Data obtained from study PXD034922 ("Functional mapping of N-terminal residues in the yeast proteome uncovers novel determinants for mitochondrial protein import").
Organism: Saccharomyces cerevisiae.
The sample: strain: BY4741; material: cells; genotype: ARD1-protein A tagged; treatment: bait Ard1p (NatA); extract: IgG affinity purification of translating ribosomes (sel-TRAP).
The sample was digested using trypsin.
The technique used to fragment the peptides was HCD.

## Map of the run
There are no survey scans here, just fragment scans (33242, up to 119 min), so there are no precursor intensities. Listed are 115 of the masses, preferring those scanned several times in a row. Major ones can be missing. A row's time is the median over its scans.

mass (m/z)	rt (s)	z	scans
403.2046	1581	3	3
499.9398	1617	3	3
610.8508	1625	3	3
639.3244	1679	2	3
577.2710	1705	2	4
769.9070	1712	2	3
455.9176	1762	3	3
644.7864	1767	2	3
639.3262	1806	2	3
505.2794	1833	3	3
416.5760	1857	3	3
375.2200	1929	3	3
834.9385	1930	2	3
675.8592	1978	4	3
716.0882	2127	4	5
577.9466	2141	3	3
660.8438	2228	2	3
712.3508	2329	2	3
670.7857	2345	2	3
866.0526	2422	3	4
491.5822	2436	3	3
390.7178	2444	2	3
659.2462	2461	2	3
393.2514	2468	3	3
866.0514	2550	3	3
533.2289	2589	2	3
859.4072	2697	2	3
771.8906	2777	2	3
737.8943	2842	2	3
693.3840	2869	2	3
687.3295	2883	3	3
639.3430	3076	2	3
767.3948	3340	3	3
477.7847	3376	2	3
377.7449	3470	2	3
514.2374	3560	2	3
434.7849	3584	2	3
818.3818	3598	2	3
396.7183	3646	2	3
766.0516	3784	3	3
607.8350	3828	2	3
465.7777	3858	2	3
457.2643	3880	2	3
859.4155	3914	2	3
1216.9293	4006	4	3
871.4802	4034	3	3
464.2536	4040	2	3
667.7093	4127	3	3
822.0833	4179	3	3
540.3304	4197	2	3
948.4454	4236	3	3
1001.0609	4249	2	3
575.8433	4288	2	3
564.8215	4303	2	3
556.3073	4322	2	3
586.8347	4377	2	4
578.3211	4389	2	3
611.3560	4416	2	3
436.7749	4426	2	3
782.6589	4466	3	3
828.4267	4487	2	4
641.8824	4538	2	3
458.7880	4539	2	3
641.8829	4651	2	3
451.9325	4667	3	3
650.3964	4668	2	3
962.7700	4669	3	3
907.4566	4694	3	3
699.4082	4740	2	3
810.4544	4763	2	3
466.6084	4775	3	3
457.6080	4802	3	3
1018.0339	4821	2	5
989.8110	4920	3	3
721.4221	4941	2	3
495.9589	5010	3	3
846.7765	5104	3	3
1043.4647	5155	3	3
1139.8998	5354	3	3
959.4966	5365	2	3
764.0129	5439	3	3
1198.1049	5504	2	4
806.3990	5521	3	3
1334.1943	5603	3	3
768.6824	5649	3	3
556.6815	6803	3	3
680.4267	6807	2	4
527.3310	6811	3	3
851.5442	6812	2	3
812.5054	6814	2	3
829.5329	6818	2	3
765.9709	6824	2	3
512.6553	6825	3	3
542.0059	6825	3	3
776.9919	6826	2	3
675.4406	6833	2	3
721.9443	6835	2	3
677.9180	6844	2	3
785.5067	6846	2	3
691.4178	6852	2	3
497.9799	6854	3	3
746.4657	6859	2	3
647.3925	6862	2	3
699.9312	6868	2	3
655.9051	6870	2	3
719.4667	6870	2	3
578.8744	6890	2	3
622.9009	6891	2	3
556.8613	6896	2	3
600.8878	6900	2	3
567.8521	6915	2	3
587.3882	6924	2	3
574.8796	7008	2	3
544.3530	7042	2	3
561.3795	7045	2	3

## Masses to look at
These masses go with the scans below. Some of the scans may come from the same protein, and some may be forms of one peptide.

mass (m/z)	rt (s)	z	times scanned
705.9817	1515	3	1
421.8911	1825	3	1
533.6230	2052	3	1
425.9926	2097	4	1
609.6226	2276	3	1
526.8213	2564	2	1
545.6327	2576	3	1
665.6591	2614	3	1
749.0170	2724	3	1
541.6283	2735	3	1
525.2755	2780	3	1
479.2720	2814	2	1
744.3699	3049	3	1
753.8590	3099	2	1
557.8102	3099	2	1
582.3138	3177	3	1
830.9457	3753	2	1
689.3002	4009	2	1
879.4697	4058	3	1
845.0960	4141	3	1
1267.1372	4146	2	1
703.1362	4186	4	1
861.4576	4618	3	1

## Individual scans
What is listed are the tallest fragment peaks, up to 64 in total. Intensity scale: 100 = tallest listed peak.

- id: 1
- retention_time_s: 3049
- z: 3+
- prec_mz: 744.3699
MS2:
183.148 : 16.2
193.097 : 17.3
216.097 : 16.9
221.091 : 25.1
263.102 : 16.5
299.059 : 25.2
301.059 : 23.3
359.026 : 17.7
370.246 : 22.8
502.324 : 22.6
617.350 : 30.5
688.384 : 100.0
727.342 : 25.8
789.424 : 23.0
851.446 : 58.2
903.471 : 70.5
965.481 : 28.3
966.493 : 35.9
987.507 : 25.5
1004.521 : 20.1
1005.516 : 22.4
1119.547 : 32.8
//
Annotated peaks:
  502.32 y4
  617.35 y5
  789.42 y7
  903.47 y8
  1004.52 y9
  1119.55 y10
  370.25 b3
  688.38 b6
  851.45 b7
  965.48 b8
  987.51 y9-NH3
  193.10 internal-GY-CO
  216.10 internal-TN
  221.09 internal-GY
  263.10 internal-FD
  1005.52 y9+i
Match: KIQNFGYNFDTNTADELIK
Confidence in the match: 99%
Source protein: Protein SSD1 (SSD1, P24276)

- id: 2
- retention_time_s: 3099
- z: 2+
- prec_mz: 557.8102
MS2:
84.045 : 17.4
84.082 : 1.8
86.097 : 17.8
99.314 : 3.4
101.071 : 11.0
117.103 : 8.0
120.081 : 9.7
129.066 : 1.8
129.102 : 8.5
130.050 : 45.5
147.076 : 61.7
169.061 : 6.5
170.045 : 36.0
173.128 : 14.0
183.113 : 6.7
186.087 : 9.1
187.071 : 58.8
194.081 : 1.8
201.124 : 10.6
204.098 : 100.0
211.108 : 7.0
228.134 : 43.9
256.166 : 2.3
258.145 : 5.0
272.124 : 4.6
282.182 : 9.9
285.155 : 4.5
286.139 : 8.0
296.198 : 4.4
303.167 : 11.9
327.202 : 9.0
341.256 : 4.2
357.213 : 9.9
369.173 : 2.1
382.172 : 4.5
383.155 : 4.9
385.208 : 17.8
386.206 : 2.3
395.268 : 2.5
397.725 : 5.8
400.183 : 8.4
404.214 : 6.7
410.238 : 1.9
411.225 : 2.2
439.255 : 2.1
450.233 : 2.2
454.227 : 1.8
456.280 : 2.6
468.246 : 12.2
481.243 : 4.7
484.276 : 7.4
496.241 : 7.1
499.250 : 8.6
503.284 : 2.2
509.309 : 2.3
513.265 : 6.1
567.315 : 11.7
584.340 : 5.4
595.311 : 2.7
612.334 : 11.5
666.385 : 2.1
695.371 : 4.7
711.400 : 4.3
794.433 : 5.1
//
Annotated peaks:
  147.08 y1
  204.10 y2
  303.17 y3
  404.21 y4
  503.28 y5
  228.13 b2
  327.20 b3
  499.25 b5
  612.33 b6
  711.40 b7
  129.07 y1-H2O
  130.05 y1-NH3
  186.09 y2-H2O
  187.07 y2-NH3
  285.16 y3-H2O
  286.14 y3-NH3
  386.21 y4-H2O
  211.11 b2-NH3
  481.24 b5-H2O
  595.31 b6-NH3
  794.43 b8-H2O
  584.34 a6
  173.13 internal-VT-CO
  183.11 internal-VT-H2O
  201.12 internal-VT
  258.15 internal-TVG
  272.12 internal-VGD
  357.21 internal-VTVG
  385.21 internal-VGDI
  400.18 internal-QVGD
  84.05 Q-NH3 immonium
  86.10 L/I immonium
  101.07 Q immonium
Match: VQVGDIVTVGQ
Confidence in the match: 99%
Source protein: Small ribosomal subunit protein uS17A (RPS11A, P0CX47)

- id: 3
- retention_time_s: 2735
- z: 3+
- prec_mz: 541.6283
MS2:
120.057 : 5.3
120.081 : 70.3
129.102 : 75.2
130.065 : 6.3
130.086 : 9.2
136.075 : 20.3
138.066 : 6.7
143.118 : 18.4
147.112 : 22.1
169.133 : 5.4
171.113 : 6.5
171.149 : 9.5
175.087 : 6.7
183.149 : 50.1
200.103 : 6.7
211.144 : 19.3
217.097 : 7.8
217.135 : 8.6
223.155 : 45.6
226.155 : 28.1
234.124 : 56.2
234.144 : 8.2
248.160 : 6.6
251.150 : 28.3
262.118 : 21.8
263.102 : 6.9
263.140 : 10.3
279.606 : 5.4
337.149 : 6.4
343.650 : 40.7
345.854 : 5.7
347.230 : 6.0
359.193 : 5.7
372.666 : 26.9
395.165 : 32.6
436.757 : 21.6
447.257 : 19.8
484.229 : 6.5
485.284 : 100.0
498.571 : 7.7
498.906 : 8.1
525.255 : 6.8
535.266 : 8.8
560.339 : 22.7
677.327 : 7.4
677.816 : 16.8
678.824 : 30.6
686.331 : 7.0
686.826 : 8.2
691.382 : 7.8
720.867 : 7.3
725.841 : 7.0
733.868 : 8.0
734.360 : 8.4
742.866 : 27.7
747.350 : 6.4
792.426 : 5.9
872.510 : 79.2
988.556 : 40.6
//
Annotated peaks:
  147.11 y1
  248.16 y2
  447.26 y4
  560.34 y5
  691.38 y6
  792.43 y7
  988.56 y9
  262.12 b2
  129.10 y1-H2O
  130.09 y1-NH3
  359.19 y3-NH3
  234.12 a2
  120.08 F immonium
Match: NFFPKPVTMLAQTK via the M+1 peak
Confidence in the match: 75%
Next best: N(deam)FFPKPVTMLAQTK (prob. 15%)
The extra dalton could be deamidation or an isotope peak.
Source protein: Tryptophan--tRNA ligase, mitochondrial (MSW1, P04803)

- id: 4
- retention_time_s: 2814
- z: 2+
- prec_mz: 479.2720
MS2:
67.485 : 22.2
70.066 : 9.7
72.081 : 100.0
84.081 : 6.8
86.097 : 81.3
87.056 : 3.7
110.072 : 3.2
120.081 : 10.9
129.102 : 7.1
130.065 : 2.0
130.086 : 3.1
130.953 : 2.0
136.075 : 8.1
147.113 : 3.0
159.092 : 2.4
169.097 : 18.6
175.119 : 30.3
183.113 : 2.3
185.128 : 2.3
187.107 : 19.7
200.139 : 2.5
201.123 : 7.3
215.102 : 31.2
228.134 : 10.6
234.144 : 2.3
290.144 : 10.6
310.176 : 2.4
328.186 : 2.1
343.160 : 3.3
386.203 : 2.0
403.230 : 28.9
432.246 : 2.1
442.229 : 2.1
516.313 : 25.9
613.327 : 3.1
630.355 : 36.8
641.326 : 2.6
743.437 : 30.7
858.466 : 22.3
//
Annotated peaks:
  175.12 y1
  290.14 y2
  403.23 y3
  516.31 y4
  630.36 y5
  743.44 y6
  858.47 y7
  215.10 b2
  328.19 b3
  442.23 b4
  386.20 y3-NH3
  613.33 y5-NH3
  310.18 b3-H2O
  187.11 a2
  200.14 internal-LN-CO
  228.13 internal-LN
  343.16 internal-DLN
  72.08 V immonium
  86.10 L/I immonium
  87.06 N immonium
Match: VDLNILDR
Confidence in the match: 99%
Source protein: Protein SSD1 (SSD1, P24276)

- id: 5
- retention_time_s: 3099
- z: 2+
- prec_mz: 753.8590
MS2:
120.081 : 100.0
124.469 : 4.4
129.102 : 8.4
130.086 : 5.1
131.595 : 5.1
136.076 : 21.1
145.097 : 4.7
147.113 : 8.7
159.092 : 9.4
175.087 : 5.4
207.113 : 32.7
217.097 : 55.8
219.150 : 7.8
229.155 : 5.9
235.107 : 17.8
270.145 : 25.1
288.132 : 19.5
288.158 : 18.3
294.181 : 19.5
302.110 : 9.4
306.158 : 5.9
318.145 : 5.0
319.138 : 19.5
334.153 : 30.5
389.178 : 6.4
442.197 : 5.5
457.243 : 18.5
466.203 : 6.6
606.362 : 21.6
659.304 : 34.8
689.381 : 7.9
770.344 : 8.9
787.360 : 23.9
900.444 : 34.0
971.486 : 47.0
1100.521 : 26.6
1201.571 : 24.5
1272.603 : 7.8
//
Annotated peaks:
  147.11 y1
  294.18 y2
  457.24 y3
  659.30 y5
  787.36 y6
  900.44 y7
  971.49 y8
  1100.52 y9
  1201.57 y10
  1272.60 y11
  235.11 b2
  129.10 y1-H2O
  130.09 y1-NH3
  770.34 y6-NH3
  217.10 b2-H2O
  288.13 b3-H2O
  389.18 b4-H2O
  207.11 a2
  120.08 F immonium
  136.08 Y immonium
Match: FSATEALQSDYFK
Confidence in the match: 99%
Source protein: CTD kinase subunit alpha (CTK1, Q03957)

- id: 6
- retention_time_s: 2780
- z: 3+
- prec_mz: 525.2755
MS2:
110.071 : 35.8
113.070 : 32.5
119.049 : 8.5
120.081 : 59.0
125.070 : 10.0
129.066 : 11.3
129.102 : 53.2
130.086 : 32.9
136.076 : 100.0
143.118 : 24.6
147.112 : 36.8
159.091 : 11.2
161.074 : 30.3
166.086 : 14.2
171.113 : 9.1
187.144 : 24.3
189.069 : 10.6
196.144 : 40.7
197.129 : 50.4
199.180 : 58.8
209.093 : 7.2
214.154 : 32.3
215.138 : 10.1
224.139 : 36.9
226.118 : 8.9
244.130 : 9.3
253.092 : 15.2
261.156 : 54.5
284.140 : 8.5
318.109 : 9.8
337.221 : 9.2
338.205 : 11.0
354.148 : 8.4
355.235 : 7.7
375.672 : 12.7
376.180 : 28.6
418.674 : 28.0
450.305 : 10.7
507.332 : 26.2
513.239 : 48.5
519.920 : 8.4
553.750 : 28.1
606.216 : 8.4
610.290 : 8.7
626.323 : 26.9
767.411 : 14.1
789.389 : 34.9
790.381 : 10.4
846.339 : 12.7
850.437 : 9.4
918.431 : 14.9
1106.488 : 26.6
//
Annotated peaks:
  147.11 y1
  261.16 y2
  376.18 y3
  513.24 y4
  626.32 y5
  789.39 y6
  918.43 y7
  1106.49 y9
  553.75 y9(2+)
  610.29 y10(2+)
  355.24 b3
  129.10 y1-H2O
  130.09 y1-NH3
  244.13 y2-NH3
  224.14 b2-H2O
  337.22 b3-H2O
  338.21 b3-NH3
  450.31 b4-H2O
  507.33 b5-H2O
  767.41 b7-H2O
  214.15 a2
  143.12 internal-LG-CO
  161.07 internal-GM-CO
  171.11 internal-LG
  189.07 internal-GM
  253.09 internal-HD
  318.11 internal-GME
  110.07 H immonium
  136.08 Y immonium
Match: QLLLGMEYLHDNK
Confidence in the match: 99%
Source protein: CTD kinase subunit alpha (CTK1, Q03957)

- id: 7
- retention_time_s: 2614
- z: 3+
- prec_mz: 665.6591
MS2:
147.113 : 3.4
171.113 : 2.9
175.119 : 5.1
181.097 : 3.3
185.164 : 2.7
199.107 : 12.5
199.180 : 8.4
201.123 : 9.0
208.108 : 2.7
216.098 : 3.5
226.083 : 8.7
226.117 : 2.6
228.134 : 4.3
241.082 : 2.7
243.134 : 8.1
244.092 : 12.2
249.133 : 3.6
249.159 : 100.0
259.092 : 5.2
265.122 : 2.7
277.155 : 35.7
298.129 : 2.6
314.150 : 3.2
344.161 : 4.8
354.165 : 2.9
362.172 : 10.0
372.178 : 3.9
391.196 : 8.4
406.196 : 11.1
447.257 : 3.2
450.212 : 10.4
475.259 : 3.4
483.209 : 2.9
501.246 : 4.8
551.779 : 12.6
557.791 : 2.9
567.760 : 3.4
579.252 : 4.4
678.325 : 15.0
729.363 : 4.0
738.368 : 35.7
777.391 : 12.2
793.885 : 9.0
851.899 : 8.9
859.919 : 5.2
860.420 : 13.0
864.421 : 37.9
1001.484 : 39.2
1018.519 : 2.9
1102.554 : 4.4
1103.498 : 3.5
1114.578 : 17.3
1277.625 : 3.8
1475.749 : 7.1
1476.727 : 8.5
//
Annotated peaks:
  175.12 y1
  450.21 y4
  579.25 y5
  678.33 y6
  777.39 y7
  864.42 y8
  1001.48 y9
  501.25 y9(2+)
  1114.58 y10
  557.79 y10(2+)
  1277.63 y11
  1475.75 y13
  738.37 y13(2+)
  859.92 y15(2+)
  277.16 b2
  391.20 b3
  729.36 y13-H2O(2+)
  793.89 y14-H2O(2+)
  249.16 a2
  171.11 internal-PT-CO
  181.10 internal-PT-H2O
  199.11 internal-PT
  216.10 internal-NE-CO
  226.08 internal-NE-H2O
  228.13 internal-IN
  244.09 internal-NE
  344.16 internal-PTY-H2O
  362.17 internal-PTY
Match: YINEPTYLHSVVESGMR
Confidence in the match: 99%
Source protein: Tryptophan--tRNA ligase, mitochondrial (MSW1, P04803)

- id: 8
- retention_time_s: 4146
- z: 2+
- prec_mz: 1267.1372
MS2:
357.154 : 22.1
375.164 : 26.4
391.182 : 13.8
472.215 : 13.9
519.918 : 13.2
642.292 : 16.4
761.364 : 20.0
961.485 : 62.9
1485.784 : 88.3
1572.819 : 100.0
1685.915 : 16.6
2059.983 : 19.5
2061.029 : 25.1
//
Annotated peaks:
  391.18 y3
  761.36 y6
  961.49 y8
  1485.78 y13
  1685.92 y15
  375.16 b3
  1572.82 b15
  357.15 b3-H2O
  642.29 b6-H2O
Match: STWVGESTISPSNILSLEQLDEK
Confidence in the match: 90%
Source protein: Protein SSD1 (SSD1, P24276)

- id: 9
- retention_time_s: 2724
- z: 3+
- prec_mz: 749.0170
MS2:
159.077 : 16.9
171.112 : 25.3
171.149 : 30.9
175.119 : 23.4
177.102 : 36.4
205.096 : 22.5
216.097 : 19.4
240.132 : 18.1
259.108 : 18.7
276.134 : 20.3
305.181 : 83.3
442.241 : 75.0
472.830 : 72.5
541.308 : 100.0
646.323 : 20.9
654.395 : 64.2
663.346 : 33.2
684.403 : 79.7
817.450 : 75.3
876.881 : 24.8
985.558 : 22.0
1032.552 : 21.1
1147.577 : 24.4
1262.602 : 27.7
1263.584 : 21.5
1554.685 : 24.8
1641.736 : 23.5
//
Annotated peaks:
  305.18 y3
  442.24 y4
  541.31 y5
  654.40 y6
  817.45 y7
  1032.55 y9
  1147.58 y10
  1262.60 y11
  1554.69 y13
  1641.74 y14
  159.08 b2
  876.88 y15-NH3(2+)
  171.11 internal-IG
  177.10 internal-GF-CO
  205.10 internal-GF
  216.10 internal-QS
  276.13 internal-FQ
Match: GTIGFQSYEDDSQYIVHSAK
Confidence in the match: 99%
Source protein: Pre-mRNA-processing factor 19 (PRP19, P32523)

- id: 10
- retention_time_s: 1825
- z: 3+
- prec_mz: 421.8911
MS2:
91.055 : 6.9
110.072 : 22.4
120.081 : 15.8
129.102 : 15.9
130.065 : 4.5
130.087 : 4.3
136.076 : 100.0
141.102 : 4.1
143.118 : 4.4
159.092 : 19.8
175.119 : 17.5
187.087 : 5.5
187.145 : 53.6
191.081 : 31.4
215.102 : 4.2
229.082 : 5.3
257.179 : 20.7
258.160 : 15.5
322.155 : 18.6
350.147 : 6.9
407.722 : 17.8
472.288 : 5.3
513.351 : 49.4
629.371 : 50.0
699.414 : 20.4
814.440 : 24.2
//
Annotated peaks:
  175.12 y1
  513.35 y4
  257.18 y4(2+)
  699.41 y6
  814.44 y7
  407.72 y7(2+)
  350.15 b2
  322.16 a2
  215.10 internal-VD
  136.08 Y immonium
  159.09 W immonium
Match: YWVDGEPLKR via the M+1 peak
Confidence in the match: 99%
Source protein: 3,2-trans-enoyl-CoA isomerase (ECI1, Q05871)

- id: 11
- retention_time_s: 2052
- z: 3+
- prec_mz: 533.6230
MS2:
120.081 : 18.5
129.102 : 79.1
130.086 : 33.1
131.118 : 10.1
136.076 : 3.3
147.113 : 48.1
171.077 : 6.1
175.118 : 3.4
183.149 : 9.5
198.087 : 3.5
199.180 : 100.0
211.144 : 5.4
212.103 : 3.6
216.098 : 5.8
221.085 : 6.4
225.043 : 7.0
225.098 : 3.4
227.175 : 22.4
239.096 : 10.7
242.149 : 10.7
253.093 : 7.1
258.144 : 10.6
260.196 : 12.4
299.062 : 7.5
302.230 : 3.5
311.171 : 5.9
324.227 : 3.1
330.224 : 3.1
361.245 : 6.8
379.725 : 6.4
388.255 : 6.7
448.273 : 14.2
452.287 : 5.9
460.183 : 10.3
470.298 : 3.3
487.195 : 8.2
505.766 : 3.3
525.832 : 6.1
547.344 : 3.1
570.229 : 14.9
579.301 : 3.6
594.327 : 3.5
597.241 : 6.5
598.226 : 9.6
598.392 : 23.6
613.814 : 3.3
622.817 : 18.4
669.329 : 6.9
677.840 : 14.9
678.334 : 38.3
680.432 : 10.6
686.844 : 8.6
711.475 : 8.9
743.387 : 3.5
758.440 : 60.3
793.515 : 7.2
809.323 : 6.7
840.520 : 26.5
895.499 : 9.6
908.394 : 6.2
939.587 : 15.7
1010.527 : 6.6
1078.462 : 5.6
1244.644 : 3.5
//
Annotated peaks:
  147.11 y1
  260.20 y2
  361.25 y3
  448.27 y4
  547.34 y5
  758.44 y7
  379.73 y7(2+)
  895.50 y8
  1010.53 y9
  505.77 y9(2+)
  579.30 y10(2+)
  622.82 y11(2+)
  686.84 y12(2+)
  743.39 y13(2+)
  227.18 b2
  129.10 y1-H2O
  130.09 y1-NH3
  613.81 y11-H2O(2+)
  677.84 y12-H2O(2+)
  678.33 y12-NH3(2+)
  199.18 a2
  198.09 internal-QS-H2O
  212.10 internal-PN
  216.10 internal-QS
  225.10 internal-DH-CO
  242.15 internal-LQ
  253.09 internal-DH
  311.17 internal-PNV
  487.20 internal-SFDH
  120.08 F immonium
Match: LLQSFDHPNVSTIK
Confidence in the match: 99%
Source protein: CTD kinase subunit alpha (CTK1, Q03957)

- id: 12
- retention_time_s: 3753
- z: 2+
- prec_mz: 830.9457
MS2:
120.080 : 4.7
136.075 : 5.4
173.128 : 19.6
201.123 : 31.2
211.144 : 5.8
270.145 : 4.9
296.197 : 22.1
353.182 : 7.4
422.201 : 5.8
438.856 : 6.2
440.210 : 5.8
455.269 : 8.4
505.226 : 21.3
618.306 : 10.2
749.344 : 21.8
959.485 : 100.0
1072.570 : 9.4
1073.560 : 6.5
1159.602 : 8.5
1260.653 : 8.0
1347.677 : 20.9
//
Annotated peaks:
  505.23 y4
  618.31 y5
  749.34 y6
  959.49 y8
  1072.57 y9
  1159.60 y10
  1260.65 y11
  1347.68 y12
  201.12 b2
  296.20 b3-H2O
  173.13 a2
  211.14 internal-LP
  455.27 internal-LPLM
Match: LSLSTSLPLMLNDEK
Confidence in the match: 99%
Source protein: Protein IFH1 (IFH1, P39520)

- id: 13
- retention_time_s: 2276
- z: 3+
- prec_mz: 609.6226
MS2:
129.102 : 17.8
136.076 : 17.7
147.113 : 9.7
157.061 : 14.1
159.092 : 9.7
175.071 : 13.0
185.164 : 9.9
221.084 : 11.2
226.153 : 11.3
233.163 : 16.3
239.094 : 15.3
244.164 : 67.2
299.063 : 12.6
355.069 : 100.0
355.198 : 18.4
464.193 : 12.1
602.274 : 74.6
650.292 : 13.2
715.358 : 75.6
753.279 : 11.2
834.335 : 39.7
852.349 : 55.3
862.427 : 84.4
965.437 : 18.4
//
Annotated peaks:
  147.11 y1
  244.16 y2
  602.27 y5
  715.36 y6
  862.43 y7
  753.28 b7
  852.35 b8
  965.44 b9
  129.10 y1-H2O
  226.15 y2-H2O
  355.20 y3-H2O
  834.34 b8-H2O
  175.07 a2
  650.29 internal-PNHDSV
Match: SDPNHDSVIFLNDEPK
Confidence in the match: 90%
Source protein: Tryptophan--tRNA ligase, mitochondrial (MSW1, P04803)

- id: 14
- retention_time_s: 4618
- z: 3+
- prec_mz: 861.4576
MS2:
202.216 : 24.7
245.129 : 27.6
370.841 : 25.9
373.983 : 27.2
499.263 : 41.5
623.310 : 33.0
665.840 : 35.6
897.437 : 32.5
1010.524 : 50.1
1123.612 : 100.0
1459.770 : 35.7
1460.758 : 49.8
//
Annotated peaks:
  1459.77 y13
  499.26 b4
  897.44 b8
  1010.52 b9
  1123.61 b10
Match: RINDPEATLLPTLSLLESLDDEK
Confidence in the match: 60%
Next best: something unlisted (prob. 40%)
Source protein: Protein SSD1 (SSD1, P24276), if the peptide is right

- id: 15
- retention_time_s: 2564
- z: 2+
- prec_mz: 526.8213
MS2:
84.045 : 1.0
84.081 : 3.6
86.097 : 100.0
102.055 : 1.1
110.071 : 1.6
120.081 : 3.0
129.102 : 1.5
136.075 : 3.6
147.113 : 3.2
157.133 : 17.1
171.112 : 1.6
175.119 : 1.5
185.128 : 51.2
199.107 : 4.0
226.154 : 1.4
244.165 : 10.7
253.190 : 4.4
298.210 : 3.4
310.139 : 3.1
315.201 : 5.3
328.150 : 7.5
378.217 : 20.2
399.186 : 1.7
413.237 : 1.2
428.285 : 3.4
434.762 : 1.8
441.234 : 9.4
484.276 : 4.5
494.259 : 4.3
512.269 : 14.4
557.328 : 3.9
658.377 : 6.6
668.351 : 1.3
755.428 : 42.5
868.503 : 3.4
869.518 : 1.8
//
Annotated peaks:
  147.11 y1
  244.17 y2
  315.20 y3
  428.29 y4
  557.33 y5
  658.38 y6
  755.43 y7
  378.22 y7(2+)
  868.50 y8
  434.76 y8(2+)
  185.13 b2
  298.21 b3
  129.10 y1-H2O
  226.15 y2-H2O
  157.13 a2
  171.11 internal-PT-CO
  199.11 internal-PT
  310.14 internal-PTE-H2O
  328.15 internal-PTE
  441.23 internal-IPTE
  512.27 internal-PTELA
  84.05 E-H2O immonium
  84.08 K-NH3 immonium
  86.10 L/I immonium
  102.06 E immonium
Match: IAIPTELAPK
Confidence in the match: 99%
Source protein: Protein SSD1 (SSD1, P24276)

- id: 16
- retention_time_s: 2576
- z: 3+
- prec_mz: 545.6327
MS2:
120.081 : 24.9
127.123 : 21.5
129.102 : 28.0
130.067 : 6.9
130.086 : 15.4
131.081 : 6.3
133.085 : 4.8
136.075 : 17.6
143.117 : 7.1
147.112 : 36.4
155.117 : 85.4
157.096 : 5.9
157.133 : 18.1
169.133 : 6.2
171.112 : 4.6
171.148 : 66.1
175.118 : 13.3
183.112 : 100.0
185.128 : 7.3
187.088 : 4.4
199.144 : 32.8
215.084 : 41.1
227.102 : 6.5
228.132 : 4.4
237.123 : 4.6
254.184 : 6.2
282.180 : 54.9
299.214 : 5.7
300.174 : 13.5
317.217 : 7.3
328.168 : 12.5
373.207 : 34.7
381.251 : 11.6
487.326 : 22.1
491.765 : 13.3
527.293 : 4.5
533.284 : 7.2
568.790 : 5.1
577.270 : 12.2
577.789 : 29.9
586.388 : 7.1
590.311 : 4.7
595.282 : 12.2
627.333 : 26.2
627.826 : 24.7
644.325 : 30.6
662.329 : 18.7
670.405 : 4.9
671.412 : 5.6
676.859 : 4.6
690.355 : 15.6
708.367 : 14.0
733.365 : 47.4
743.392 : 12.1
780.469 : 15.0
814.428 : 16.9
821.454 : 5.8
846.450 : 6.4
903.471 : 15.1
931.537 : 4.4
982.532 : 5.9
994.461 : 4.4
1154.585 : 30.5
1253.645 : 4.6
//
Annotated peaks:
  147.11 y1
  373.21 y3
  644.33 y6
  743.39 y7
  814.43 y8
  595.28 b6
  708.37 b7
  821.45 b8
  129.10 y1-H2O
  130.09 y1-NH3
  130.07 y2-NH3(2+)
  577.27 b6-H2O
  690.36 b7-H2O
Match: HEAVASILAVGVDPEK
Confidence in the match: 90%
Source protein: Tryptophan--tRNA ligase, mitochondrial (MSW1, P04803)

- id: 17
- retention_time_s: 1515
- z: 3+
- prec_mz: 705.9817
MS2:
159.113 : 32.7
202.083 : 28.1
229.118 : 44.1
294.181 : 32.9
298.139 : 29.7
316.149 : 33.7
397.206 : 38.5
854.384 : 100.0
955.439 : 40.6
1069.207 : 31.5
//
Annotated peaks:
  294.18 y2
  854.38 y7
  955.44 y8
  229.12 b2
  316.15 b3
  298.14 b3-H2O
  397.21 b4-H2O
  202.08 internal-SN
Match: IDSVQADSGSNSTTEQSDFK
Confidence in the match: 90%
Source protein: Protein SSD1 (SSD1, P24276)

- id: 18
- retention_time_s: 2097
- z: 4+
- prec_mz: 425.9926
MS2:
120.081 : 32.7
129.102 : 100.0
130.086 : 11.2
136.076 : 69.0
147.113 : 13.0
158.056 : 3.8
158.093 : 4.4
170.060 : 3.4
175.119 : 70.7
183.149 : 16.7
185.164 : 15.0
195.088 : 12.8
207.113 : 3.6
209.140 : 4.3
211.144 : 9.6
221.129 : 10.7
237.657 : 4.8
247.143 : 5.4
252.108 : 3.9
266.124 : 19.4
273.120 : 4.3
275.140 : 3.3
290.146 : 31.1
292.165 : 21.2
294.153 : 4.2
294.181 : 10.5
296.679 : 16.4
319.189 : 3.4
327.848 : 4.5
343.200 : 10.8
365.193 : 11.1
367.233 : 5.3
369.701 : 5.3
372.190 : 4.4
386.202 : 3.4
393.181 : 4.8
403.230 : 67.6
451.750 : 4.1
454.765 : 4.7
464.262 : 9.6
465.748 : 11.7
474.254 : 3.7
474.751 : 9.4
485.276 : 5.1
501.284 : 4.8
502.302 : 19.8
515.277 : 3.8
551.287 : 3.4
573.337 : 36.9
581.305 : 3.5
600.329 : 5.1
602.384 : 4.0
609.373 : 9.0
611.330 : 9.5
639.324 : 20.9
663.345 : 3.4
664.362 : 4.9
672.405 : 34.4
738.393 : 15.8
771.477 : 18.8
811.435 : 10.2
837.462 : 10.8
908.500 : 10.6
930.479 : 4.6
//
Annotated peaks:
  175.12 y1
  290.15 y2
  403.23 y3
  573.34 y5
  672.41 y6
  771.48 y7
  454.77 y8(2+)
  292.17 b2
  502.30 b4
  930.48 b8
  465.75 b8(2+)
  515.28 b9(2+)
  600.33 b11(2+)
  158.09 y1-NH3
  273.12 y2-NH3
  386.20 y3-NH3
  275.14 b2-NH3
  372.19 b3-NH3
  485.28 b4-NH3
  183.15 internal-PL-CO
  195.09 internal-GH
  211.14 internal-PL
  266.12 internal-AGH
  365.19 internal-AGHV
  639.32 internal-PLYAGH
  136.08 Y immonium
Match: YKPLYAGHVVAVLDR
Confidence in the match: 98%
Source protein: Protein SSD1 (SSD1, P24276)

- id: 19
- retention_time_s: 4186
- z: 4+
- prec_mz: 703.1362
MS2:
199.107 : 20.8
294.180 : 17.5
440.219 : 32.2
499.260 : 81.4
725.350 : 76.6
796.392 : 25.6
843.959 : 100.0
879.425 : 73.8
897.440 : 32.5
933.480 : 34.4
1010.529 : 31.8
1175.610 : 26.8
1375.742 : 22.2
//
Annotated peaks:
  933.48 y8
  1175.61 y10
  843.96 y15(2+)
  499.26 b4
  725.35 b6
  796.39 b7
  897.44 b8
  1010.53 b9
  879.43 b8-H2O
  440.22 b8-H2O(2+)
  199.11 internal-PT
Match: RINDPEATLLPTLSLLESLDDEKVK
Confidence in the match: 90%
Source protein: Protein SSD1 (SSD1, P24276)

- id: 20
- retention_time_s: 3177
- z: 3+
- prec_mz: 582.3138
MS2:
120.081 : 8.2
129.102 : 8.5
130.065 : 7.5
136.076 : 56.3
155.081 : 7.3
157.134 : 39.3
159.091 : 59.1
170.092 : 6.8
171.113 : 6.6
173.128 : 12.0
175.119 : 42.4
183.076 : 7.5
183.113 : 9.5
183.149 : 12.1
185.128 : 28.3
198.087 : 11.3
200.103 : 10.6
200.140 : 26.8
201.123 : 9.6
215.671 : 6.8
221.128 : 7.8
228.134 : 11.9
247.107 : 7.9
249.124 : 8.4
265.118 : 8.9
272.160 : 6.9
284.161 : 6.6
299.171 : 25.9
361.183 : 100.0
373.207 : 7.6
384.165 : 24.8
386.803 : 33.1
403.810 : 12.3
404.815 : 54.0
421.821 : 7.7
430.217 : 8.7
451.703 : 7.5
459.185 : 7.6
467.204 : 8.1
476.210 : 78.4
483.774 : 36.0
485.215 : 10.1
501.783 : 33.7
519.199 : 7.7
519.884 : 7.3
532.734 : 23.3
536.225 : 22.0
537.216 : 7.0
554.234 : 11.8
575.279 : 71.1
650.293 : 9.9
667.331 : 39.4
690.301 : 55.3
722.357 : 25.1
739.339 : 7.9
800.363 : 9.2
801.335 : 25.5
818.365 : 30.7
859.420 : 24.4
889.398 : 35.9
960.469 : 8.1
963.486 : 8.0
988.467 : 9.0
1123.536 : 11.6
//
Annotated peaks:
  175.12 y1
  722.36 y6
  859.42 y7
  430.22 y7(2+)
  960.47 y8
  1123.54 y9
  667.33 y11(2+)
  185.13 b2
  299.17 b3
  157.13 a2
  120.08 F immonium
  136.08 Y immonium
Match: ALNLPIYTHFTAPMR
Confidence in the match: 99%
Source protein: Protein SSD1 (SSD1, P24276)

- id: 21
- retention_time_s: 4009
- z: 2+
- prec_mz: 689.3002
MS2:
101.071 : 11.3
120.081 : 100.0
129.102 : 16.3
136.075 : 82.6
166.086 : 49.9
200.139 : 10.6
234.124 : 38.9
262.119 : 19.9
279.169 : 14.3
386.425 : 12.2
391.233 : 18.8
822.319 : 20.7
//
Annotated peaks:
  166.09 y1
  279.17 y2
  262.12 b2
  822.32 b7
  234.12 a2
  120.08 F immonium
  136.08 Y immonium
Match: NFTDTNEYNIF
Confidence in the match: 85%
Next best: something unlisted (prob. 15%)
Source protein: Protein SSD1 (SSD1, P24276)

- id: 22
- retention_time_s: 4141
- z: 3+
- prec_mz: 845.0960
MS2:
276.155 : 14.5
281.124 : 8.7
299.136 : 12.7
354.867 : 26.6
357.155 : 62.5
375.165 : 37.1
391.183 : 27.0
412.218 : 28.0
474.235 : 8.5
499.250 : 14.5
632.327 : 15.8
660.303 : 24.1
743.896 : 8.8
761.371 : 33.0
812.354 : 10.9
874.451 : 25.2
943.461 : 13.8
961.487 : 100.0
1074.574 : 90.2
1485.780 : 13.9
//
Same neutral mass as scan 8, in a different charge state and at about the same time. The peaks in common include scan 8's b3, y3, y6, y8 and y13.
Annotated peaks:
  276.16 y2
  391.18 y3
  632.33 y5
  761.37 y6
  874.45 y7
  961.49 y8
  1074.57 y9
  1485.78 y13
  375.17 b3
  474.24 b4
  660.30 b6
  357.16 b3-H2O
  943.46 b9-H2O
  281.12 internal-PSN-H2O
  299.14 internal-PSN
  412.22 internal-PSNI
Match: STWVGESTISPSNILSLEQLDEK
Confidence in the match: 99%
Source protein: Protein SSD1 (SSD1, P24276)

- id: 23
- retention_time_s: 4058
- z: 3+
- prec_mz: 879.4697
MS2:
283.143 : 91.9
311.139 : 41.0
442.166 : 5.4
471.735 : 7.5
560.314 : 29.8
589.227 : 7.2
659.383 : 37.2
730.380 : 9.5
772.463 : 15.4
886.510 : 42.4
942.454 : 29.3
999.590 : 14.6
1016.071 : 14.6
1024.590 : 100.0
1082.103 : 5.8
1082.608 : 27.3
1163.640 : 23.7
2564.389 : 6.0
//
Annotated peaks:
  560.31 y5
  659.38 y6
  772.46 y7
  886.51 y8
  999.59 y9
  1024.59 y19(2+)
  1082.10 y20(2+)
  1163.64 y21(2+)
  311.14 b2
  589.23 b4
  1016.07 y19-NH3(2+)
  283.14 a2
Match: FYYDPVERPGVSNLINIVSGIQR
Confidence in the match: 90%
Source protein: Tryptophan--tRNA ligase, mitochondrial (MSW1, P04803)

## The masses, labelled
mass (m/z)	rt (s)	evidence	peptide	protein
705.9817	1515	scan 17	IDSVQADSGSNSTTEQSDFK	SSD1
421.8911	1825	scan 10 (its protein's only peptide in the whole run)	YWVDGEPLKR via the M+1 peak	ECI1 (rests on one peptide)
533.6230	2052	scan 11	LLQSFDHPNVSTIK	CTK1
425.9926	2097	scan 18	YKPLYAGHVVAVLDR	SSD1
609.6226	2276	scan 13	SDPNHDSVIFLNDEPK	MSW1
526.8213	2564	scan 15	IAIPTELAPK	SSD1
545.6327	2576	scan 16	HEAVASILAVGVDPEK	MSW1
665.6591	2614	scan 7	YINEPTYLHSVVESGMR	MSW1
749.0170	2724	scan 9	GTIGFQSYEDDSQYIVHSAK	PRP19
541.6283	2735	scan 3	NFFPKPVTMLAQTK via the M+1 peak (uncertain)	MSW1
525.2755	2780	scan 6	QLLLGMEYLHDNK	CTK1
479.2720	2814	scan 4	VDLNILDR	SSD1
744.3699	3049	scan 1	KIQNFGYNFDTNTADELIK	SSD1
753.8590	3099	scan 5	FSATEALQSDYFK	CTK1
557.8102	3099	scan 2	VQVGDIVTVGQ	RPS11A
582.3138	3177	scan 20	ALNLPIYTHFTAPMR	SSD1
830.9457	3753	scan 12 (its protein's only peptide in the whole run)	LSLSTSLPLMLNDEK	IFH1 (rests on one peptide)
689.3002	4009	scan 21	NFTDTNEYNIF	SSD1
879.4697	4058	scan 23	FYYDPVERPGVSNLINIVSGIQR	MSW1
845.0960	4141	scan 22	STWVGESTISPSNILSLEQLDEK	SSD1
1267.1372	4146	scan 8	STWVGESTISPSNILSLEQLDEK	SSD1
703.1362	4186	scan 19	RINDPEATLLPTLSLLESLDDEKVK	SSD1
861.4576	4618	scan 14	RINDPEATLLPTLSLLESLDDEK (uncertain)	SSD1, if the peptide is right

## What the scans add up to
- Scans 1, 4, 8, 15, 17, 18, 19, 20, 21 and 22: 9 peptides of Protein SSD1 (SSD1, P24276). These scans cover residues 193-212, 535-549, 594-603, 691-701, 798-820, 844-876, 925-943 and 985-999 of its 1250 residues. Scan 14 may belong here too.
- Scans 3, 7, 13, 16 and 23: 5 peptides of Tryptophan--tRNA ligase, mitochondrial (MSW1, P04803). These scans cover residues 97-112, 220-233, 248-263, 281-303 and 344-360 of its 379 residues.
- Scans 5, 6 and 11: 3 peptides of CTD kinase subunit alpha (CTK1, Q03957). These scans cover residues 233-246, 289-301 and 458-470 of its 528 residues.